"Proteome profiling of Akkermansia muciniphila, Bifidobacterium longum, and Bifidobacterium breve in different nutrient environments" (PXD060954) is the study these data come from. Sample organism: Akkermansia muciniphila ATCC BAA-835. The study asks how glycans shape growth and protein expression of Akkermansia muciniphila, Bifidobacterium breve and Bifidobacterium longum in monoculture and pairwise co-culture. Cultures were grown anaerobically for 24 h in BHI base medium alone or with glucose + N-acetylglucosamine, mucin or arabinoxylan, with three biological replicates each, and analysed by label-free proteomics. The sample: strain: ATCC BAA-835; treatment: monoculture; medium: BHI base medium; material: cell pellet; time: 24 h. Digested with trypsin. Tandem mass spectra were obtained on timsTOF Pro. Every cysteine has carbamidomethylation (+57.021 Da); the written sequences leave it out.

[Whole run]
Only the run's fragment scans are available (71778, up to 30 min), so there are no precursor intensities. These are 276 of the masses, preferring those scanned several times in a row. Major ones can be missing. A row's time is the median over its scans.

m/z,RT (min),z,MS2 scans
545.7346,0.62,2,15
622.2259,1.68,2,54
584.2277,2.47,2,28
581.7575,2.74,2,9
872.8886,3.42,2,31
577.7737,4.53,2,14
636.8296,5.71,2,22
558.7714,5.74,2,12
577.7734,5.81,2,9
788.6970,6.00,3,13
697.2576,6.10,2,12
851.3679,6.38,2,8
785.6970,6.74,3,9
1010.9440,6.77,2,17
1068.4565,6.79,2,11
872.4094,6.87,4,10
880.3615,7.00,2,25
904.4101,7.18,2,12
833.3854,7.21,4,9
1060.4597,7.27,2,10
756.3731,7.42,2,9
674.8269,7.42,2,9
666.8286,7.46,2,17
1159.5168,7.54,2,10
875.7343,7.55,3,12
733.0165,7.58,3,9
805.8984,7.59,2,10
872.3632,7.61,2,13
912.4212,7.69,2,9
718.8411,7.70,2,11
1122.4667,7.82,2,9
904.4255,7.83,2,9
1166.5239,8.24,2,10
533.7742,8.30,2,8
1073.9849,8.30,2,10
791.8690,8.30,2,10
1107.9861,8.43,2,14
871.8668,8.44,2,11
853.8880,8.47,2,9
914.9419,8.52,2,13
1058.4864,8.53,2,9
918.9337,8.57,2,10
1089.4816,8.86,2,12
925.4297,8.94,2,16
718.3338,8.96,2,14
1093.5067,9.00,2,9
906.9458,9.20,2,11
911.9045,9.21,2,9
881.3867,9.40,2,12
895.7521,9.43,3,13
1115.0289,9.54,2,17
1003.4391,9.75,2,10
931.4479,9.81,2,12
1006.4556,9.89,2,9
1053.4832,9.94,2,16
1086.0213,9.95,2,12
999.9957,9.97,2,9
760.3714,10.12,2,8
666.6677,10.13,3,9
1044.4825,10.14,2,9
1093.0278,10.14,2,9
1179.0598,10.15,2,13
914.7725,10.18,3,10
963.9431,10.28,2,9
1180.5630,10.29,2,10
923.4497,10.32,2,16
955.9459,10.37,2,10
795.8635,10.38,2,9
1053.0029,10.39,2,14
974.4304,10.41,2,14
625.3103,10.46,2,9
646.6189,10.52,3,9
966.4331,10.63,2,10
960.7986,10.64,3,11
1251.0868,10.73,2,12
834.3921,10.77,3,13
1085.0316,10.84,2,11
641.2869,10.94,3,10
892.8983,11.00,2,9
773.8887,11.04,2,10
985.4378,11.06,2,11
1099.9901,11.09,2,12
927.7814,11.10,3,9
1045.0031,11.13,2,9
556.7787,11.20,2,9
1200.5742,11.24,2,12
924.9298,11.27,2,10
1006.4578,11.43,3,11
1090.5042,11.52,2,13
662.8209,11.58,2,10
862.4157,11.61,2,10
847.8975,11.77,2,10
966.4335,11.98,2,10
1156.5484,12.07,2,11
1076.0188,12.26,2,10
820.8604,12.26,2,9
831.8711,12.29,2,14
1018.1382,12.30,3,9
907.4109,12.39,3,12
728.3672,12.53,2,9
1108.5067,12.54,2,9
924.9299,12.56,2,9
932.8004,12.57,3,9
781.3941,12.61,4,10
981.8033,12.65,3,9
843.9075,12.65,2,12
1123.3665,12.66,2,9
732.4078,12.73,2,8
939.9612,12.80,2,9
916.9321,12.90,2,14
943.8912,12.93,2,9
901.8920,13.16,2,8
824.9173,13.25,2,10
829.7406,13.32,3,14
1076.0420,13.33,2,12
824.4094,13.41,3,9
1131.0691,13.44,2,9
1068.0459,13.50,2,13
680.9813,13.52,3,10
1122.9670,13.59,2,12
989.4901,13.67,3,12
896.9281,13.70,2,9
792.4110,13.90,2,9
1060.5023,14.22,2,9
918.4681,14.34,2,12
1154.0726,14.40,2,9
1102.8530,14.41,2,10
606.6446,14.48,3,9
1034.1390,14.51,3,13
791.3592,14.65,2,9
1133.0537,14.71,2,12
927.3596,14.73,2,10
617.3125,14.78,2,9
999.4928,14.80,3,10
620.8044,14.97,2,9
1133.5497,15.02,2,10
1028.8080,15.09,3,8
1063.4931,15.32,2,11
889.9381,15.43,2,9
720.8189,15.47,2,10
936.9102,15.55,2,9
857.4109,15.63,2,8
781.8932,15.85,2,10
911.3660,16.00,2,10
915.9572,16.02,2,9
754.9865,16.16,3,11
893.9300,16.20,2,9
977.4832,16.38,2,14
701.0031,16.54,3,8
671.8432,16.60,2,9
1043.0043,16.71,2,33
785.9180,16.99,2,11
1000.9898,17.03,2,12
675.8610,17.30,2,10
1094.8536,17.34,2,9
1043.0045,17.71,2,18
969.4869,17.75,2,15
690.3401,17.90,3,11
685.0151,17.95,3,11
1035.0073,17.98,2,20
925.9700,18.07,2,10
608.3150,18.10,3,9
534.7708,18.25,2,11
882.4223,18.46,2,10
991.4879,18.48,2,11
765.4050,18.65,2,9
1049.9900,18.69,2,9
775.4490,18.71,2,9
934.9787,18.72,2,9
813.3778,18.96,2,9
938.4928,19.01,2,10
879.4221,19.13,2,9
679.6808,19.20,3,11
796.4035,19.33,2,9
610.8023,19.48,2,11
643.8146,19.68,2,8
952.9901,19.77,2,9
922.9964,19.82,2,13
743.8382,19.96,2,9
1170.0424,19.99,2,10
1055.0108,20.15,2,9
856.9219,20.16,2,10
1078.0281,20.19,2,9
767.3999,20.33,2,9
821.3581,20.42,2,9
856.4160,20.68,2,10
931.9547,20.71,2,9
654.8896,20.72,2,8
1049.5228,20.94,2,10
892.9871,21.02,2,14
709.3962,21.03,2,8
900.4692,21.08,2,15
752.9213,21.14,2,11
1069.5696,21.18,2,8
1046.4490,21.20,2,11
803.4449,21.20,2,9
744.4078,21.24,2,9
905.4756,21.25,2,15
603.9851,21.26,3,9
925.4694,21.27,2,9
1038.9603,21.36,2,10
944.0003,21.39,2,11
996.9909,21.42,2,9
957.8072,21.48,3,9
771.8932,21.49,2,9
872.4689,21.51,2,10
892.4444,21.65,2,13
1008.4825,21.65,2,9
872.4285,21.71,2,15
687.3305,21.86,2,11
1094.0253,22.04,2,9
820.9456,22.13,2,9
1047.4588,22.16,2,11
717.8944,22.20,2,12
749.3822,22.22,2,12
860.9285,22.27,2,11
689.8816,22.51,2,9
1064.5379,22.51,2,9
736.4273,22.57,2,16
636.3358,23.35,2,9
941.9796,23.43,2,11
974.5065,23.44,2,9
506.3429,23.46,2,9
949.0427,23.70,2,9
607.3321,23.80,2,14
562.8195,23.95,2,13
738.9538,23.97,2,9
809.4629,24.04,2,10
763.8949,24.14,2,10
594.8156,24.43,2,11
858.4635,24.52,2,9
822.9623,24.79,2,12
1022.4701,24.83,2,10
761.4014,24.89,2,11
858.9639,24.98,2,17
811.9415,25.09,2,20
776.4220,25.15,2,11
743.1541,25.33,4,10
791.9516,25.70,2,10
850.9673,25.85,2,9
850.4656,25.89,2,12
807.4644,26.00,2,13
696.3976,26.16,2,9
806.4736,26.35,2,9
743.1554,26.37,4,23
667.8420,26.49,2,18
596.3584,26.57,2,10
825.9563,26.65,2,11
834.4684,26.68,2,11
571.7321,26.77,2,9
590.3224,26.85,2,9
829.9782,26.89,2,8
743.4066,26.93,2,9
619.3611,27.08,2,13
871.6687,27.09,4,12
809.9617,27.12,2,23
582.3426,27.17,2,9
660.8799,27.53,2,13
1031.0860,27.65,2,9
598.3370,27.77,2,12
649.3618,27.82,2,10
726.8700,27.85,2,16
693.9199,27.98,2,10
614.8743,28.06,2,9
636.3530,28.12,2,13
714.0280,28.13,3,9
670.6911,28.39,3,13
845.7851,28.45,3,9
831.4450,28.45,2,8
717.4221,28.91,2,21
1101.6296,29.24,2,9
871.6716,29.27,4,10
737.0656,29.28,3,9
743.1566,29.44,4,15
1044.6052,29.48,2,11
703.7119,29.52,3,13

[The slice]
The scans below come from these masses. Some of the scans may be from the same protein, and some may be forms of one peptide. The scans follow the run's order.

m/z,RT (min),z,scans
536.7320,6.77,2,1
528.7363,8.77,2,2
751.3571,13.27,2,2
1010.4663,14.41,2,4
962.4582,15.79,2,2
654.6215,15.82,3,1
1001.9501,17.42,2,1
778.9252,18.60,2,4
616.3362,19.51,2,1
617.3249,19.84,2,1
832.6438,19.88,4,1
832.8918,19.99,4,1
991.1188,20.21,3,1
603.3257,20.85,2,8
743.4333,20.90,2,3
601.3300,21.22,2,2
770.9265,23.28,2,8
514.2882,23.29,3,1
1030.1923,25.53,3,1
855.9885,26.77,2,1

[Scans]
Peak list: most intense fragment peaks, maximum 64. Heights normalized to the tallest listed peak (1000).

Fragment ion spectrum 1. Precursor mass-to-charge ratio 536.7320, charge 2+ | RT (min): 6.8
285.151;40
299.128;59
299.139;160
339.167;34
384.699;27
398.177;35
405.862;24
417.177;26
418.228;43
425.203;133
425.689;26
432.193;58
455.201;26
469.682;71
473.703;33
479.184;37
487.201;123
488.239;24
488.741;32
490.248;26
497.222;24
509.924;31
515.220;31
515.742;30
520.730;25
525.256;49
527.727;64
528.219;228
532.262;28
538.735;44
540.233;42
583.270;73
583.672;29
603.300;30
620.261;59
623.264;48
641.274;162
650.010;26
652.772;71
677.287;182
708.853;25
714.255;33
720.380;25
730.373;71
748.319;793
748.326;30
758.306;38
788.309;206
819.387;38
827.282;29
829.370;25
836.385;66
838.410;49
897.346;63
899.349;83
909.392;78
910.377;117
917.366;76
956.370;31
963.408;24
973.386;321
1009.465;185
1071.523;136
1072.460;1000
Best candidate: VGQM[Oxidation]TDYDK (0.99)
Source protein: DNA-directed RNA polymerase subunit alpha (rpoA, B2UL53)
Annotated peaks:
| m/z | ion |
|---|---|
| 425.20 | y3 |
| 540.23 | y4 |
| 641.27 | y5 |
| 788.31 | y6 |
| 973.39 | y8 |
| 487.20 | y8(2+) |
| 285.15 | b3 |
| 432.19 | b4 |
| 623.26 | y5-H2O |
| 899.35 | y7-NH3 |
| 909.39 | y8-CH4SO |
| 956.37 | y8-NH3 |
| 455.20 | y8-CH4SO(2+) |
| 515.22 | b5-H2O |
| 527.73 | prec-H2O(2+) |
| 528.22 | prec-NH3(2+) |
| 1072.46 | prec |

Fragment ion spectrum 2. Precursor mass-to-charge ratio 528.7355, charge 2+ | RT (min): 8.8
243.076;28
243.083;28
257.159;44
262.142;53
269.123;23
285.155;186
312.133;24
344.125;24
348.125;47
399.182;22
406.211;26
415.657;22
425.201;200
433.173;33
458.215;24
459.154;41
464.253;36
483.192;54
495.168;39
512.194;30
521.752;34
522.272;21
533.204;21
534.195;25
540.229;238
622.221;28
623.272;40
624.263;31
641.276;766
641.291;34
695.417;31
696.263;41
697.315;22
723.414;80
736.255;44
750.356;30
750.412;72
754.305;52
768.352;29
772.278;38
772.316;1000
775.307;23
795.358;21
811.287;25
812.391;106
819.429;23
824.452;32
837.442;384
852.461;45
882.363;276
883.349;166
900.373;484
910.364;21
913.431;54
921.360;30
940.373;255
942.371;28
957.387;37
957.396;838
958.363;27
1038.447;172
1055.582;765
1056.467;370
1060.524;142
Compared with scan 1, this peptide measures about 15.99 Da lighter. Shared peaks include scan 1's b3, y3, y4 and y5. Moved by the same mass: that scan's y6 to 772.32, y8 to 957.40.
Best candidate: VGQMTDYDK (0.99)
Source protein: DNA-directed RNA polymerase subunit alpha (rpoA, B2UL53)
Annotated peaks:
| m/z | ion |
|---|---|
| 262.14 | y2 |
| 425.20 | y3 |
| 540.23 | y4 |
| 641.28 | y5 |
| 772.32 | y6 |
| 900.37 | y7 |
| 957.40 | y8 |
| 285.16 | b3 |
| 910.36 | b8 |
| 623.27 | y5-H2O |
| 312.13 | y5-H2O(2+) |
| 754.31 | y6-H2O |
| 882.36 | y7-H2O |
| 883.35 | y7-NH3 |
| 940.37 | y8-NH3 |
| 257.16 | a3 |
| 1056.47 | prec |
| 348.13 | int. MTD |
| 495.17 | int. TDYD |

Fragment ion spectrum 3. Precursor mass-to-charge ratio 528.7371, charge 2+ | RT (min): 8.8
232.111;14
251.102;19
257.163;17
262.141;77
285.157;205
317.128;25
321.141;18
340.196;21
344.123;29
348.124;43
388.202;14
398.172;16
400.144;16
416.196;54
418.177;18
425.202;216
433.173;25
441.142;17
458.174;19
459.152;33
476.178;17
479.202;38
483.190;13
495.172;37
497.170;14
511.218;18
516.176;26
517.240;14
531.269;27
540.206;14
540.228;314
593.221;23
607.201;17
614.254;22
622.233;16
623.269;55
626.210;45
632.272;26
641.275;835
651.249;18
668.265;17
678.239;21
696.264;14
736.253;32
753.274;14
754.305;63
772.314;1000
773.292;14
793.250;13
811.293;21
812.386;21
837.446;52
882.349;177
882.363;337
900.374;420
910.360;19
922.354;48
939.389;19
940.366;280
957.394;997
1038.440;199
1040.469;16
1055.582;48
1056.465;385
The same precursor as scan 2 and at about the same time. Recurring here: that scan's b8, y2, y3, y4, y5, y6, y7 and y8.
Best candidate: VGQMTDYDK (0.99)
Source protein: DNA-directed RNA polymerase subunit alpha (rpoA, B2UL53)
Annotated peaks:
| m/z | ion |
|---|---|
| 262.14 | y2 |
| 425.20 | y3 |
| 540.23 | y4 |
| 641.28 | y5 |
| 321.14 | y5(2+) |
| 772.31 | y6 |
| 900.37 | y7 |
| 957.39 | y8 |
| 479.20 | y8(2+) |
| 285.16 | b3 |
| 416.20 | b4 |
| 517.24 | b5 |
| 632.27 | b6 |
| 910.36 | b8 |
| 623.27 | y5-H2O |
| 754.31 | y6-H2O |
| 882.36 | y7-H2O |
| 939.39 | y8-H2O |
| 940.37 | y8-NH3 |
| 614.25 | b6-H2O |
| 257.16 | a3 |
| 388.20 | a4 |
| 1056.47 | prec |
| 317.13 | int. GQM |
| 348.12 | int. MTD |
| 418.18 | int. GQMT |
| 476.18 | int. QMTD |
| 495.17 | int. TDYD |

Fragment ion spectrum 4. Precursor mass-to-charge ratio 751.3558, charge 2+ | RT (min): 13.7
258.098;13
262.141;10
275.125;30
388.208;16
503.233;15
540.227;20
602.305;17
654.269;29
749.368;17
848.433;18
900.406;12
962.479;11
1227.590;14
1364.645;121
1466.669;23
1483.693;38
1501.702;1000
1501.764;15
Best candidate: HHLDVFVNYDDK (0.99)
Source protein: DNA-directed RNA polymerase subunit alpha (rpoA, B2UL53)
Annotated peaks:
| m/z | ion |
|---|---|
| 262.14 | y2 |
| 540.23 | y4 |
| 654.27 | y5 |
| 900.41 | y7 |
| 1227.59 | y10 |
| 1364.65 | y11 |
| 275.13 | b2 |
| 388.21 | b3 |
| 503.23 | b4 |
| 602.31 | b5 |
| 749.37 | b6 |
| 848.43 | b7 |
| 962.48 | b8 |
| 1501.70 | prec |

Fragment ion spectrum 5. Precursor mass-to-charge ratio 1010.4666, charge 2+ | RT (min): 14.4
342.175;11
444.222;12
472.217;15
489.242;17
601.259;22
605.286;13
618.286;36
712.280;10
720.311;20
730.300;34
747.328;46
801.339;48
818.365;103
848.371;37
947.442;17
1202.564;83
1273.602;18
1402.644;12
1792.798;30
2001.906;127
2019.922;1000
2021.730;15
Best candidate: QVNFEEAPSAVQDEETAR (0.99)
Source protein: DNA-directed RNA polymerase subunit alpha (rpoA, B2UL53)
Annotated peaks:
| m/z | ion |
|---|---|
| 605.29 | y5 |
| 720.31 | y6 |
| 848.37 | y7 |
| 947.44 | y8 |
| 1202.56 | y11 |
| 1273.60 | y12 |
| 1402.64 | y13 |
| 1792.80 | y16 |
| 342.18 | b3 |
| 489.24 | b4 |
| 618.29 | b5 |
| 747.33 | b6 |
| 818.37 | b7 |
| 472.22 | b4-NH3 |
| 601.26 | b5-NH3 |
| 730.30 | b6-NH3 |
| 801.34 | b7-NH3 |
| 2019.92 | prec |

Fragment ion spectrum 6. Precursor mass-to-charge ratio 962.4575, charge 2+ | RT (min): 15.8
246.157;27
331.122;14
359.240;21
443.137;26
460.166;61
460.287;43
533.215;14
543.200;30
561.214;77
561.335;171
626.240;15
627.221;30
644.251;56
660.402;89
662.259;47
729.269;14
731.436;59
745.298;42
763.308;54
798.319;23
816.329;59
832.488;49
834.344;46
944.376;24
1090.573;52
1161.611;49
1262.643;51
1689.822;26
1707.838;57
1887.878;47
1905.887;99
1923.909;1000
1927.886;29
Best candidate: SENETTTAEETAVTTLAR (0.99)
Source protein: DNA-directed RNA polymerase subunit alpha (rpoA, B2UL53)
Annotated peaks:
| m/z | ion |
|---|---|
| 246.16 | y2 |
| 359.24 | y3 |
| 460.29 | y4 |
| 561.34 | y5 |
| 660.40 | y6 |
| 731.44 | y7 |
| 832.49 | y8 |
| 1090.57 | y10 |
| 1161.61 | y11 |
| 1262.64 | y12 |
| 1707.84 | y16 |
| 331.12 | b3 |
| 460.17 | b4 |
| 561.21 | b5 |
| 662.26 | b6 |
| 763.31 | b7 |
| 834.34 | b8 |
| 1689.82 | y16-H2O |
| 443.14 | b4-NH3 |
| 543.20 | b5-H2O |
| 644.25 | b6-H2O |
| 745.30 | b7-H2O |
| 816.33 | b8-H2O |
| 533.22 | a5 |
| 1923.91 | prec |

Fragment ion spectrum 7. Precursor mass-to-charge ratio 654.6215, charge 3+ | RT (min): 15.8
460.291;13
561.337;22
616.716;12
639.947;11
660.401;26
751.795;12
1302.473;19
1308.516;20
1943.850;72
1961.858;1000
Best candidate: SENETTTAEETAVTTLAR, carrying a calcium ion in place of two protons (+37.947 Da) at an undetermined site (0.40); or something else (0.60)
Source protein: DNA-directed RNA polymerase subunit alpha (rpoA, B2UL53), if the peptide is right
Annotated peaks:
| m/z | ion |
|---|---|
| 460.29 | y4 |
| 561.34 | y5 |
| 660.40 | y6 |
| 1302.47 | b12 |
| 1961.86 | prec |

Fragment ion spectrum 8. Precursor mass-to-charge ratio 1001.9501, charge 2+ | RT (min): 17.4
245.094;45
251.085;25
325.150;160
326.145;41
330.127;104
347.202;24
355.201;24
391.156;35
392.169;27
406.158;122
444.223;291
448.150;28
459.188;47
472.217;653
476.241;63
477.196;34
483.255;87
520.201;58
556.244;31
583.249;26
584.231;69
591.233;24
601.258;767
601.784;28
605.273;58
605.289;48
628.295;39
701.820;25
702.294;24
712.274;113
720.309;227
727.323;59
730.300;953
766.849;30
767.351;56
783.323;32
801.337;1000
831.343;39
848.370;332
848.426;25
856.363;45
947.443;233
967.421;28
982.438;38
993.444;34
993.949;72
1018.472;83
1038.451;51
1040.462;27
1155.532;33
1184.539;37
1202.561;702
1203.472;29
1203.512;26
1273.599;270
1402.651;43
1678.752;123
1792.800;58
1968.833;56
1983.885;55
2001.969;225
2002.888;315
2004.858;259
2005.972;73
Relative to scan 5, this peptide measures about 17.03 Da lighter. Recurring here: scan 5's y5, y6, y7, y8, y11, y12, y13 and y16. Shifted by that mass: scan 5's b3 to 325.15, b4 to 472.22, b5 to 601.26, b6 to 730.30, b7 to 801.34.
Best candidate: [Gln->pyro-Glu]-QVNFEEAPSAVQDEETAR (0.99)
Source protein: DNA-directed RNA polymerase subunit alpha (rpoA, B2UL53)
Annotated peaks:
| m/z | ion |
|---|---|
| 347.20 | y3 |
| 476.24 | y4 |
| 605.29 | y5 |
| 720.31 | y6 |
| 848.37 | y7 |
| 947.44 | y8 |
| 1018.47 | y9 |
| 1202.56 | y11 |
| 601.78 | y11(2+) |
| 1273.60 | y12 |
| 1402.65 | y13 |
| 701.82 | y13(2+) |
| 1678.75 | y15 |
| 1792.80 | y16 |
| 325.15 | b3 |
| 472.22 | b4 |
| 601.26 | b5 |
| 730.30 | b6 |
| 801.34 | b7 |
| 1155.53 | b11 |
| 702.29 | y6-H2O |
| 831.34 | y7-NH3 |
| 1184.54 | y11-H2O |
| 628.30 | y12-H2O(2+) |
| 583.25 | b5-H2O |
| 584.23 | b5-NH3 |
| 783.32 | b7-H2O |
| 967.42 | b9-H2O |
| 1038.45 | b10-H2O |
| 444.22 | a4 |
| 993.44 | prec-NH3(2+) |
| 2002.89 | prec |
| 330.13 | int. EEA |
| 406.16 | int. FEE |
| 477.20 | int. FEEA |
| 483.26 | int. PSAVQ |
| 520.20 | int. NFEE |
| 993.95 | prec-NH3(2+) 13C |

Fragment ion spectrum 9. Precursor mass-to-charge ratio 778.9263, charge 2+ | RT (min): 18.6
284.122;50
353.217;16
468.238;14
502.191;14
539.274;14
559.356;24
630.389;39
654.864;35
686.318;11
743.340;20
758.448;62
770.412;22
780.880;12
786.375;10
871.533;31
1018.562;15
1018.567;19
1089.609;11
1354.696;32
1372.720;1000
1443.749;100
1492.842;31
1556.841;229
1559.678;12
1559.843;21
Best candidate: IAPADAM[Oxidation]LQASAILR (0.99)
Source protein: DNA-directed RNA polymerase subunit alpha (rpoA, B2UL53)
Annotated peaks:
| m/z | ion |
|---|---|
| 559.36 | y5 |
| 630.39 | y6 |
| 758.45 | y7 |
| 871.53 | y8 |
| 1018.57 | y9 |
| 1089.61 | y10 |
| 1372.72 | y13 |
| 1443.75 | y14 |
| 353.22 | b4 |
| 468.24 | b5 |
| 539.27 | b6 |
| 686.32 | b7 |
| 1354.70 | y13-H2O |
| 770.41 | prec-NH3(2+) |
| 1556.84 | prec |
| 284.12 | int. PAD |
| 502.19 | int. PADAM[Oxidation] |

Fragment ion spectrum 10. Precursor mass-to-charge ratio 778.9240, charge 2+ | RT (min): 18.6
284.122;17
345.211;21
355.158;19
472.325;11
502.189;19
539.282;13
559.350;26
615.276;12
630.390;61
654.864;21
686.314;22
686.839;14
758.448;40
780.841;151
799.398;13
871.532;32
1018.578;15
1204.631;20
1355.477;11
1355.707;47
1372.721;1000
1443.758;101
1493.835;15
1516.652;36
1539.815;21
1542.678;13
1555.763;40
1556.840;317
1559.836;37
Same precursor as scan 9 and at about the same time. Recurring here: scan 9's b6, b7, y5, y6, y7, y8, y13 and y14.
Best candidate: IAPADAM[Oxidation]LQASAILR (0.99)
Source protein: DNA-directed RNA polymerase subunit alpha (rpoA, B2UL53)
Annotated peaks:
| m/z | ion |
|---|---|
| 472.33 | y4 |
| 559.35 | y5 |
| 630.39 | y6 |
| 758.45 | y7 |
| 871.53 | y8 |
| 1204.63 | y11 |
| 1372.72 | y13 |
| 1443.76 | y14 |
| 539.28 | b6 |
| 686.31 | b7 |
| 799.40 | b8 |
| 1556.84 | prec |
| 284.12 | int. PAD |
| 355.16 | int. APAD |
| 615.28 | int. PADAM[Oxidation]L |

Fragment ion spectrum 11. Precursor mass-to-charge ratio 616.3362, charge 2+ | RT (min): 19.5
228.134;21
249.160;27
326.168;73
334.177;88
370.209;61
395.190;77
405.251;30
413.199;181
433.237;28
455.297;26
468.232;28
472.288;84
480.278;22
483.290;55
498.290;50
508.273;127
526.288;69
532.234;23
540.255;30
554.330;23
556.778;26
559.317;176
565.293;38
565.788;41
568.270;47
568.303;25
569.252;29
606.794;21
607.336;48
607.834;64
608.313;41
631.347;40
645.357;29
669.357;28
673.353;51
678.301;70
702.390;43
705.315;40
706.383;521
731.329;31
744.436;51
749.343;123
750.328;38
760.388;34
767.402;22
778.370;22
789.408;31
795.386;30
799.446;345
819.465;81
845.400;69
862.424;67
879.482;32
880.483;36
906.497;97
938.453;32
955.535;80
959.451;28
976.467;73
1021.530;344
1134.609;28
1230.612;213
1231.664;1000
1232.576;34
Best candidate: PIDSIFSPVTR (0.99)
Source protein: DNA-directed RNA polymerase subunit alpha (rpoA, B2UL53)
Annotated peaks:
| m/z | ion |
|---|---|
| 472.29 | y4 |
| 559.32 | y5 |
| 706.38 | y6 |
| 819.47 | y7 |
| 906.50 | y8 |
| 1021.53 | y9 |
| 1134.61 | y10 |
| 326.17 | b3 |
| 413.20 | b4 |
| 526.29 | b5 |
| 673.35 | b6 |
| 760.39 | b7 |
| 395.19 | b4-H2O |
| 508.27 | b5-H2O |
| 498.29 | a5 |
| 645.36 | a6 |
| 607.34 | prec-H2O(2+) |
| 607.83 | prec-NH3(2+) |
| 1231.66 | prec |

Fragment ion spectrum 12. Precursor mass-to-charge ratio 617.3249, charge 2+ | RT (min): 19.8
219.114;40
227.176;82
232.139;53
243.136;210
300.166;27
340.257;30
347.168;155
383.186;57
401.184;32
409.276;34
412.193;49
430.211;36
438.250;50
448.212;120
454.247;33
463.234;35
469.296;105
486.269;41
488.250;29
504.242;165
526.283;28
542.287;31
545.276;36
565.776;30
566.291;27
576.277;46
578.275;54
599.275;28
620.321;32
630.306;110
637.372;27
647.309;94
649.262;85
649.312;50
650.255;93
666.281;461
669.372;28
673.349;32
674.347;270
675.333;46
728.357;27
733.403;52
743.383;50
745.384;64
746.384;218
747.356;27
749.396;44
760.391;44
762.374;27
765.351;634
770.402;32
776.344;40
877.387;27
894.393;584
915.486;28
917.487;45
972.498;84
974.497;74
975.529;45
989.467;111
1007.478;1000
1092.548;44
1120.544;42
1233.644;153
Best candidate: LILEVW[Dioxidation]TDGR (0.90)
Source protein: DNA-directed RNA polymerase subunit alpha (rpoA, B2UL53)
Annotated peaks:
| m/z | ion |
|---|---|
| 232.14 | y2 |
| 347.17 | y3 |
| 448.21 | y4 |
| 666.28 | y5 |
| 765.35 | y6 |
| 383.19 | y6(2+) |
| 894.39 | y7 |
| 1007.48 | y8 |
| 504.24 | y8(2+) |
| 1120.54 | y9 |
| 227.18 | b2 |
| 340.26 | b3 |
| 469.30 | b4 |
| 430.21 | y4-H2O |
| 649.26 | y5-NH3 |
| 747.36 | y6-H2O |
| 989.47 | y8-H2O |
| 1233.64 | prec |

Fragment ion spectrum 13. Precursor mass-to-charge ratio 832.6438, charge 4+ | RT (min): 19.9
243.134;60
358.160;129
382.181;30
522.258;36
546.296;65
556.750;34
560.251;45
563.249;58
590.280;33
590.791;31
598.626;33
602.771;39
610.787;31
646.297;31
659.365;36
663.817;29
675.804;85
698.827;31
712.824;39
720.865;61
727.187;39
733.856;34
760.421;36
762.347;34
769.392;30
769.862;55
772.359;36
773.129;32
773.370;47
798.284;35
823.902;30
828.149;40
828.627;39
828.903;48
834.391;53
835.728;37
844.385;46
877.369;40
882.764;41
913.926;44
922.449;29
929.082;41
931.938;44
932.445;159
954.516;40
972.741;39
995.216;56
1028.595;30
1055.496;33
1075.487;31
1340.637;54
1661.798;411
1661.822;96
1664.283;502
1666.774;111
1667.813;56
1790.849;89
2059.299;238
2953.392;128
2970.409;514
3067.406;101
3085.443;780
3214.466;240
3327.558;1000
Best candidate: IEDPNDANHLTFVAEPFENGYGHTLGNSLR (0.90)
Source protein: DNA-directed RNA polymerase subunit alpha (rpoA, B2UL53)
Annotated peaks:
| m/z | ion |
|---|---|
| 546.30 | y5 |
| 760.42 | y7 |
| 954.52 | y9 |
| 522.26 | y14(3+) |
| 1661.80 | y15 |
| 1790.85 | y16 |
| 2970.41 | y27 |
| 3085.44 | y28 |
| 3214.47 | y29 |
| 243.13 | b2 |
| 358.16 | b3 |
| 560.25 | b10(2+) |
| 610.79 | b11(2+) |
| 733.86 | b13(2+) |
| 1666.77 | b15 |
| 2953.39 | b27 |
| 922.45 | y17-H2O(2+) |
| 3067.41 | y28-H2O |
| 675.80 | b12-NH3(2+) |
| 828.15 | prec-H2O(4+) |
| 1664.28 | prec(2+) |
| 3327.56 | prec |

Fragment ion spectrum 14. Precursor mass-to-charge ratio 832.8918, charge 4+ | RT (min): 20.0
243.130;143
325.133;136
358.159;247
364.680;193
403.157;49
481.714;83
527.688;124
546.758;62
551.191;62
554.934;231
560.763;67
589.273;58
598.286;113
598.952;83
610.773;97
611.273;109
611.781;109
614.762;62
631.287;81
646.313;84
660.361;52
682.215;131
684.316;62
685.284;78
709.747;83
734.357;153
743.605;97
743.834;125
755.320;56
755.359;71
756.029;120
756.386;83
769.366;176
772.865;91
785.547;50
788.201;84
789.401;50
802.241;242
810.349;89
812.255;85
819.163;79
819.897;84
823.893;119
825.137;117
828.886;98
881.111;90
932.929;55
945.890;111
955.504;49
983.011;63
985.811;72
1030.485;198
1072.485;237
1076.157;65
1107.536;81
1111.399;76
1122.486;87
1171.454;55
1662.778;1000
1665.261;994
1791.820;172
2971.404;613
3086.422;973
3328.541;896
Compared with scan 13, the neutral mass is about 0.99 Da heavier. Recurring here: that scan's b2, b3 and b11(2+). Shifted by that mass: scan 13's y9 to 955.50, y15 to 1662.78, y16 to 1791.82, y27 to 2971.40, y28 to 3086.42.
Best candidate: IEDPNDANHLTFVAEPFENGYGHTLGN[Deamidated]SLR (0.80); or something else (0.20)
Source protein: DNA-directed RNA polymerase subunit alpha (rpoA, B2UL53), if the peptide is right
Annotated peaks:
| m/z | ion |
|---|---|
| 660.36 | y6 |
| 955.50 | y9 |
| 1662.78 | y15 |
| 554.93 | y15(3+) |
| 1791.82 | y16 |
| 2971.40 | y27 |
| 743.61 | y27(4+) |
| 3086.42 | y28 |
| 1072.49 | y29(3+) |
| 243.13 | b2 |
| 358.16 | b3 |
| 755.32 | b7 |
| 610.77 | b11(2+) |
| 684.32 | b12(2+) |
| 769.37 | b14(2+) |
| 3328.54 | prec |
| 611.27 | b11(2+) 13C |

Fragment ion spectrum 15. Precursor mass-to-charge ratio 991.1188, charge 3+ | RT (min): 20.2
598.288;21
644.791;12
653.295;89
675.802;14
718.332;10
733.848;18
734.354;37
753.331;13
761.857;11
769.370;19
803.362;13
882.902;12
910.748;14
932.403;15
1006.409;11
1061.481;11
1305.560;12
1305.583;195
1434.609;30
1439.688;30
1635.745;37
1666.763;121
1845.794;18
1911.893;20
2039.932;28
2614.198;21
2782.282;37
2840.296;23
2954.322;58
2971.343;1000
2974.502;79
Against scan 13, the neutral mass is about 356.21 Da lighter. Shared peaks include scan 13's b13(2+) and b15. Shifted by that mass: that scan's y15 to 1305.58 (y12 here), y16 to 1434.61 (y13 here), y27 to 2614.20 (y24 here).
Best candidate: IEDPNDANHLTFVAEPFENGYGHTLGN (0.90)
Source protein: DNA-directed RNA polymerase subunit alpha (rpoA, B2UL53)
Annotated peaks:
| m/z | ion |
|---|---|
| 598.29 | y6 |
| 1061.48 | y10 |
| 1305.58 | y12 |
| 653.30 | y12(2+) |
| 1434.61 | y13 |
| 753.33 | y14(2+) |
| 2614.20 | y24 |
| 1006.41 | b9 |
| 733.85 | b13(2+) |
| 769.37 | b14(2+) |
| 1666.76 | b15 |
| 2039.93 | b18 |
| 2782.28 | b25 |
| 644.79 | y12-NH3(2+) |
| 2840.30 | y26-H2O |
| 675.80 | b12-NH3(2+) |
| 2971.34 | prec |

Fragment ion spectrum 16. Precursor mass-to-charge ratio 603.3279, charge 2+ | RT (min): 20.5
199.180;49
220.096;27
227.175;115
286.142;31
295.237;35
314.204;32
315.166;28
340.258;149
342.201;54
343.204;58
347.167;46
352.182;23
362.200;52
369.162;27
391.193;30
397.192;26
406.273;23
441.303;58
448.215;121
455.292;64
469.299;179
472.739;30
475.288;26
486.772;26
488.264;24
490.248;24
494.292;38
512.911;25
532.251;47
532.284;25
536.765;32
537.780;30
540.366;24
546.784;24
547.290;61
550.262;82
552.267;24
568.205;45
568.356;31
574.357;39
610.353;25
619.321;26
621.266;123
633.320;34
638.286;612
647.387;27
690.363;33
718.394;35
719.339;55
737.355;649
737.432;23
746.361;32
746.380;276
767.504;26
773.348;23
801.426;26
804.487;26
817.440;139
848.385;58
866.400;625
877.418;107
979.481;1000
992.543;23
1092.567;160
Compared with scan 12, the neutral mass is about 27.99 Da lighter. The peaks in common include scan 12's b2, b3, b4, y3 and y4. Shifted by that mass, divided by the ion's charge: scan 12's y5 to 638.29, y6 to 737.36, y7 to 866.40, y8 to 979.48, y8(2+) to 490.25.
Best candidate: LILEVW[Trp->Kynurenin]TDGR (0.90)
Source protein: DNA-directed RNA polymerase subunit alpha (rpoA, B2UL53)
Annotated peaks:
| m/z | ion |
|---|---|
| 347.17 | y3 |
| 448.22 | y4 |
| 638.29 | y5 |
| 737.36 | y6 |
| 866.40 | y7 |
| 979.48 | y8 |
| 490.25 | y8(2+) |
| 1092.57 | y9 |
| 546.78 | y9(2+) |
| 227.18 | b2 |
| 340.26 | b3 |
| 469.30 | b4 |
| 621.27 | y5-NH3 |
| 719.34 | y6-H2O |
| 848.39 | y7-H2O |
| 537.78 | y9-H2O(2+) |
| 199.18 | a2 |
| 441.30 | a4 |
| 342.20 | int. LEV |

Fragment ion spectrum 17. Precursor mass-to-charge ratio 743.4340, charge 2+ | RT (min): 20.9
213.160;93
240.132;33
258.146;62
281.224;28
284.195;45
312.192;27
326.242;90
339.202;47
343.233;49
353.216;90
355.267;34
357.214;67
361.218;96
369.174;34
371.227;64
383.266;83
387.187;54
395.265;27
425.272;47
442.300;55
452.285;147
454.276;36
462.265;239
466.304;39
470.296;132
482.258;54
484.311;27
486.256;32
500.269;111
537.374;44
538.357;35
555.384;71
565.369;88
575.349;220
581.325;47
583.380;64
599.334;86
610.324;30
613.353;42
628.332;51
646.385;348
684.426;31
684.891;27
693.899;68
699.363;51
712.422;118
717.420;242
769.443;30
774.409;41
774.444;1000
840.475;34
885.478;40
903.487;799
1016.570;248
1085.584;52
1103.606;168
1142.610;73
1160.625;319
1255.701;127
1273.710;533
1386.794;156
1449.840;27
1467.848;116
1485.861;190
Best candidate: VLLGSLEGAAITSVR (0.99)
Source protein: DNA-directed RNA polymerase subunit alpha (rpoA, B2UL53)
Annotated peaks:
| m/z | ion |
|---|---|
| 361.22 | y3 |
| 462.27 | y4 |
| 575.35 | y5 |
| 646.39 | y6 |
| 717.42 | y7 |
| 774.44 | y8 |
| 903.49 | y9 |
| 1016.57 | y10 |
| 1103.61 | y11 |
| 1160.63 | y12 |
| 1273.71 | y13 |
| 1386.79 | y14 |
| 693.90 | y14(2+) |
| 213.16 | b2 |
| 326.24 | b3 |
| 383.27 | b4 |
| 470.30 | b5 |
| 583.38 | b6 |
| 712.42 | b7 |
| 769.44 | b8 |
| 840.48 | b9 |
| 885.48 | y9-H2O |
| 1085.58 | y11-H2O |
| 1142.61 | y12-H2O |
| 1255.70 | y13-H2O |
| 684.89 | y14-H2O(2+) |
| 452.29 | b5-H2O |
| 565.37 | b6-H2O |
| 355.27 | a4 |
| 442.30 | a5 |
| 555.38 | a6 |
| 684.43 | a7 |
| 1485.86 | prec |
| 240.13 | int. LGS-H2O |
| 258.15 | int. LGS |
| 284.20 | int. LLG |
| 357.21 | int. AAIT |
| 371.23 | int. LLGS |
| 387.19 | int. GSLE |

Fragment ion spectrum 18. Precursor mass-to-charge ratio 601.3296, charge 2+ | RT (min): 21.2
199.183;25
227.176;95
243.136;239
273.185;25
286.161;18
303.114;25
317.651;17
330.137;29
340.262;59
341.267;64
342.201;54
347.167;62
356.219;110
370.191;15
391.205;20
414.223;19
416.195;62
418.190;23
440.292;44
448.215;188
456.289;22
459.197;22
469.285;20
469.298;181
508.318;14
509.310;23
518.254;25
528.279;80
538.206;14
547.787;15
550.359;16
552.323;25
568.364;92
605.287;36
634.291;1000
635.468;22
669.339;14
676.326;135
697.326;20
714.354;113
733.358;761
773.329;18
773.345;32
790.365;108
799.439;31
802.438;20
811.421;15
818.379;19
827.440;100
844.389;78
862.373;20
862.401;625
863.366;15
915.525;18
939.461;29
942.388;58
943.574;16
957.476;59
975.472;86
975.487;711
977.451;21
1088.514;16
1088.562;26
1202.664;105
Against scan 16, the neutral mass is about 4.00 Da lighter. Shared peaks include scan 16's b2, b3, b4, y3 and y4. Shifted by that mass: that scan's y5 to 634.29, y6 to 733.36, y7 to 862.40, y8 to 975.49, y9 to 1088.56.
Best candidate: LILEVWTDGR (0.99)
Source protein: DNA-directed RNA polymerase subunit alpha (rpoA, B2UL53)
Annotated peaks:
| m/z | ion |
|---|---|
| 347.17 | y3 |
| 448.22 | y4 |
| 634.29 | y5 |
| 317.65 | y5(2+) |
| 733.36 | y6 |
| 862.40 | y7 |
| 975.49 | y8 |
| 1088.56 | y9 |
| 227.18 | b2 |
| 340.26 | b3 |
| 469.30 | b4 |
| 568.36 | b5 |
| 330.14 | y3-NH3 |
| 844.39 | y7-H2O |
| 957.48 | y8-H2O |
| 550.36 | b5-H2O |
| 199.18 | a2 |
| 342.20 | int. LEV |
| 356.22 | int. ILE |
| 528.28 | int. LEVW |

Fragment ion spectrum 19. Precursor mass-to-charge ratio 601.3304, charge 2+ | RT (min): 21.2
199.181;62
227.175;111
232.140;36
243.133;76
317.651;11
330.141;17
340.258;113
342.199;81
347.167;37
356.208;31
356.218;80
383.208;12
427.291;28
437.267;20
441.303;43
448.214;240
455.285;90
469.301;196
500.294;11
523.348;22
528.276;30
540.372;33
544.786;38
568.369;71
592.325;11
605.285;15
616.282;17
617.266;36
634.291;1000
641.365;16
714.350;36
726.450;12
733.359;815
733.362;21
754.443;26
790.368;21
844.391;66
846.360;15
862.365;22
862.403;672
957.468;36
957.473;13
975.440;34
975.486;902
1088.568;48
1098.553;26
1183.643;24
Same precursor as scan 18 and at about the same time. Shared peaks include that scan's y3, y4, y5, y5(2+), y6, y7, y8 and y9.
Best candidate: LILEVWTDGR (0.99)
Source protein: DNA-directed RNA polymerase subunit alpha (rpoA, B2UL53)
Annotated peaks:
| m/z | ion |
|---|---|
| 232.14 | y2 |
| 347.17 | y3 |
| 448.21 | y4 |
| 634.29 | y5 |
| 317.65 | y5(2+) |
| 733.36 | y6 |
| 862.40 | y7 |
| 975.49 | y8 |
| 1088.57 | y9 |
| 544.79 | y9(2+) |
| 227.18 | b2 |
| 340.26 | b3 |
| 469.30 | b4 |
| 568.37 | b5 |
| 754.44 | b6 |
| 330.14 | y3-NH3 |
| 616.28 | y5-H2O |
| 617.27 | y5-NH3 |
| 844.39 | y7-H2O |
| 957.47 | y8-H2O |
| 199.18 | a2 |
| 441.30 | a4 |
| 540.37 | a5 |
| 726.45 | a6 |
| 592.33 | prec-H2O(2+) |
| 243.13 | int. LE |
| 342.20 | int. LEV |
| 356.22 | int. ILE |
| 455.29 | int. ILEV |

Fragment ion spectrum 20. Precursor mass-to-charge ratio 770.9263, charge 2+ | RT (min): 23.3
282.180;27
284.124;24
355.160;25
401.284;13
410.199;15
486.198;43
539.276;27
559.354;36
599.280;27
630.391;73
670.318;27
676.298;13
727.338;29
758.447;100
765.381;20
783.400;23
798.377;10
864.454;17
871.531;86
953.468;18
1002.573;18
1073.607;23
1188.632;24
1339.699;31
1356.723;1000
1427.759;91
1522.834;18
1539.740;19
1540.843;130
Compared with scan 10, this peptide measures about 16.00 Da lighter. The peaks in common include scan 10's b6, y5, y6, y7 and y8. Shifted by that mass: scan 10's b7 to 670.32, b8 to 783.40, y11 to 1188.63, y13 to 1356.72, y14 to 1427.76.
Best candidate: IAPADAMLQASAILR (0.99)
Source protein: DNA-directed RNA polymerase subunit alpha (rpoA, B2UL53)
Annotated peaks:
| m/z | ion |
|---|---|
| 401.28 | y3 |
| 559.35 | y5 |
| 630.39 | y6 |
| 758.45 | y7 |
| 871.53 | y8 |
| 1002.57 | y9 |
| 1073.61 | y10 |
| 1188.63 | y11 |
| 1356.72 | y13 |
| 1427.76 | y14 |
| 282.18 | b3 |
| 539.28 | b6 |
| 670.32 | b7 |
| 783.40 | b8 |
| 1339.70 | y13-NH3 |
| 1540.84 | prec |
| 284.12 | int. PAD |
| 355.16 | int. APAD |
| 486.20 | int. PADAM |
| 599.28 | int. PADAML |

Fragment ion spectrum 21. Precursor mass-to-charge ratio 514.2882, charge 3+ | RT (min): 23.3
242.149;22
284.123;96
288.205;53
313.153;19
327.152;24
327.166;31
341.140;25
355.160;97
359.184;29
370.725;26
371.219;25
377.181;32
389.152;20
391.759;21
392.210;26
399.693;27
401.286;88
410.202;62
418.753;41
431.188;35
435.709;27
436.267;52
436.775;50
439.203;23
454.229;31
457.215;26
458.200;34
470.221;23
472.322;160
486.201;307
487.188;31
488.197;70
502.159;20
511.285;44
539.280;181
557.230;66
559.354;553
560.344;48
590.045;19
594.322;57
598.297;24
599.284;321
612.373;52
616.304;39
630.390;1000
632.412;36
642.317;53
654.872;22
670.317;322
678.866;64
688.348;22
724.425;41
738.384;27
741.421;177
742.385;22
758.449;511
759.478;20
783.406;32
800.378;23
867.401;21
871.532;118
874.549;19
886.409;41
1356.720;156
Same neutral mass as scan 20, in a different charge state and at about the same time. Shared peaks include that scan's b7, b8, y3, y5, y6, y7, y8 and y13.
Best candidate: IAPADAMLQASAILR (0.99)
Source protein: DNA-directed RNA polymerase subunit alpha (rpoA, B2UL53)
Annotated peaks:
| m/z | ion |
|---|---|
| 288.21 | y2 |
| 401.29 | y3 |
| 472.32 | y4 |
| 559.35 | y5 |
| 630.39 | y6 |
| 758.45 | y7 |
| 871.53 | y8 |
| 436.27 | y8(2+) |
| 1356.72 | y13 |
| 678.87 | y13(2+) |
| 539.28 | b6 |
| 670.32 | b7 |
| 783.41 | b8 |
| 741.42 | y7-NH3 |
| 370.73 | y7-H2O(2+) |
| 511.29 | a6 |
| 242.15 | int. LQ |
| 284.12 | int. PAD |
| 355.16 | int. APAD |
| 486.20 | int. PADAM |
| 599.28 | int. PADAML |

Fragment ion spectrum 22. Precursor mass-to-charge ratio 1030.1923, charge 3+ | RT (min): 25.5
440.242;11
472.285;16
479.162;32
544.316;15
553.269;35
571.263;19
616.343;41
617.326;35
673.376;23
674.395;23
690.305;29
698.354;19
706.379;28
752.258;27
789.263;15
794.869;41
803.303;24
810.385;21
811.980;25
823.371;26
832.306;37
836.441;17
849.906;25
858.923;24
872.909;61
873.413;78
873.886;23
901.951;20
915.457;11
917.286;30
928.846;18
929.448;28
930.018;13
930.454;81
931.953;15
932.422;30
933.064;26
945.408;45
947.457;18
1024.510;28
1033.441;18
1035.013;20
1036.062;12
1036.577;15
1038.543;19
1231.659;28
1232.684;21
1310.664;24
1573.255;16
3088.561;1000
Best candidate: GFATGDENKVPDM[Oxidation]PIGVIPIDSIFSPVTR (0.20); or GFSTGDENKVPDMPIGVIPIDSIFSPVTR (0.20); or something else (0.60)
Source protein: DNA-directed RNA polymerase subunit alpha (rpoA, B2UL53), if the peptide is right
Annotated peaks, taking the likeliest candidate:
| m/z | ion |
|---|---|
| 472.29 | y4 |
| 706.38 | y6 |
| 1231.66 | y11 |
| 616.34 | y11(2+) |
| 794.87 | b15(2+) |
| 823.37 | b16(2+) |
| 872.91 | b17(2+) |
| 929.45 | b18(2+) |
| 1024.51 | prec-NH3(3+) |
| 3088.56 | prec |
| 873.41 | b17(2+) 13C |

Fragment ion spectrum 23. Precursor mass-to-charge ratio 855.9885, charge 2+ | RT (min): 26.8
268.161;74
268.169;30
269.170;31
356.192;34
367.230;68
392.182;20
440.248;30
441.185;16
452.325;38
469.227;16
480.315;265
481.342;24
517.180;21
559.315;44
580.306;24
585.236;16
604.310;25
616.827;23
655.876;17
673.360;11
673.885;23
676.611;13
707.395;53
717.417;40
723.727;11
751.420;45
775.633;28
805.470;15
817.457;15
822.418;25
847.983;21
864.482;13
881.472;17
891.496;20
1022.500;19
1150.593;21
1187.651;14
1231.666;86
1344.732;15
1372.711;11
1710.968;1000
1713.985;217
Best candidate: PIGVIPIDSIFSPVTR (0.80); or something else (0.20)
Source protein: DNA-directed RNA polymerase subunit alpha (rpoA, B2UL53), if the peptide is right
Annotated peaks:
| m/z | ion |
|---|---|
| 559.32 | y5 |
| 1231.67 | y11 |
| 1344.73 | y12 |
| 268.17 | b3 |
| 367.23 | b4 |
| 480.32 | b5 |
| 805.47 | b8 |
| 1710.97 | prec |

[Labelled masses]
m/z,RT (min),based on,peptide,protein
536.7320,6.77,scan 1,VGQM[Oxidation]TDYDK,rpoA
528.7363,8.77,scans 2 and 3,VGQMTDYDK,rpoA
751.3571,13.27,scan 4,HHLDVFVNYDDK,rpoA
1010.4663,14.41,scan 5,QVNFEEAPSAVQDEETAR,rpoA
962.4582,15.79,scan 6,SENETTTAEETAVTTLAR,rpoA
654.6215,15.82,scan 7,"SENETTTAEETAVTTLAR, carrying a calcium ion in place of two protons (+37.947 Da) at an undetermined site (only a guess)","rpoA, if the peptide is right"
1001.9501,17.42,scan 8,[Gln->pyro-Glu]-QVNFEEAPSAVQDEETAR,rpoA
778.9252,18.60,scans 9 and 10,IAPADAM[Oxidation]LQASAILR,rpoA
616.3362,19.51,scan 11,PIDSIFSPVTR,rpoA
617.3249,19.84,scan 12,LILEVW[Dioxidation]TDGR,rpoA
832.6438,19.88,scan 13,IEDPNDANHLTFVAEPFENGYGHTLGNSLR,rpoA
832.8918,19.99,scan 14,IEDPNDANHLTFVAEPFENGYGHTLGN[Deamidated]SLR (uncertain),"rpoA, if the peptide is right"
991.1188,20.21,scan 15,IEDPNDANHLTFVAEPFENGYGHTLGN,rpoA
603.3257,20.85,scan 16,LILEVW[Trp->Kynurenin]TDGR,rpoA
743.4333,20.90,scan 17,VLLGSLEGAAITSVR,rpoA
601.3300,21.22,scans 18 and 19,LILEVWTDGR,rpoA
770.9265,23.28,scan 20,IAPADAMLQASAILR,rpoA
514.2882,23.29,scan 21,IAPADAMLQASAILR,rpoA
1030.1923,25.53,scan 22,GFATGDENKVPDM[Oxidation]PIGVIPIDSIFSPVTR (only a guess),"rpoA, if the peptide is right"
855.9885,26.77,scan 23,PIGVIPIDSIFSPVTR (uncertain),"rpoA, if the peptide is right"

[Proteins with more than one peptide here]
- Scans 1, 2, 3, 4, 5, 6, 8, 9, 10, 11, 12, 13, 15, 16, 17, 18, 19, 20 and 21: 10 peptides of DNA-directed RNA polymerase subunit alpha (rpoA, B2UL53). These scans cover residues 2-19, 29-58, 60-74, 182-192 and 202-265 of its 374 residues. Scans 7, 14, 22 and 23 may belong here too.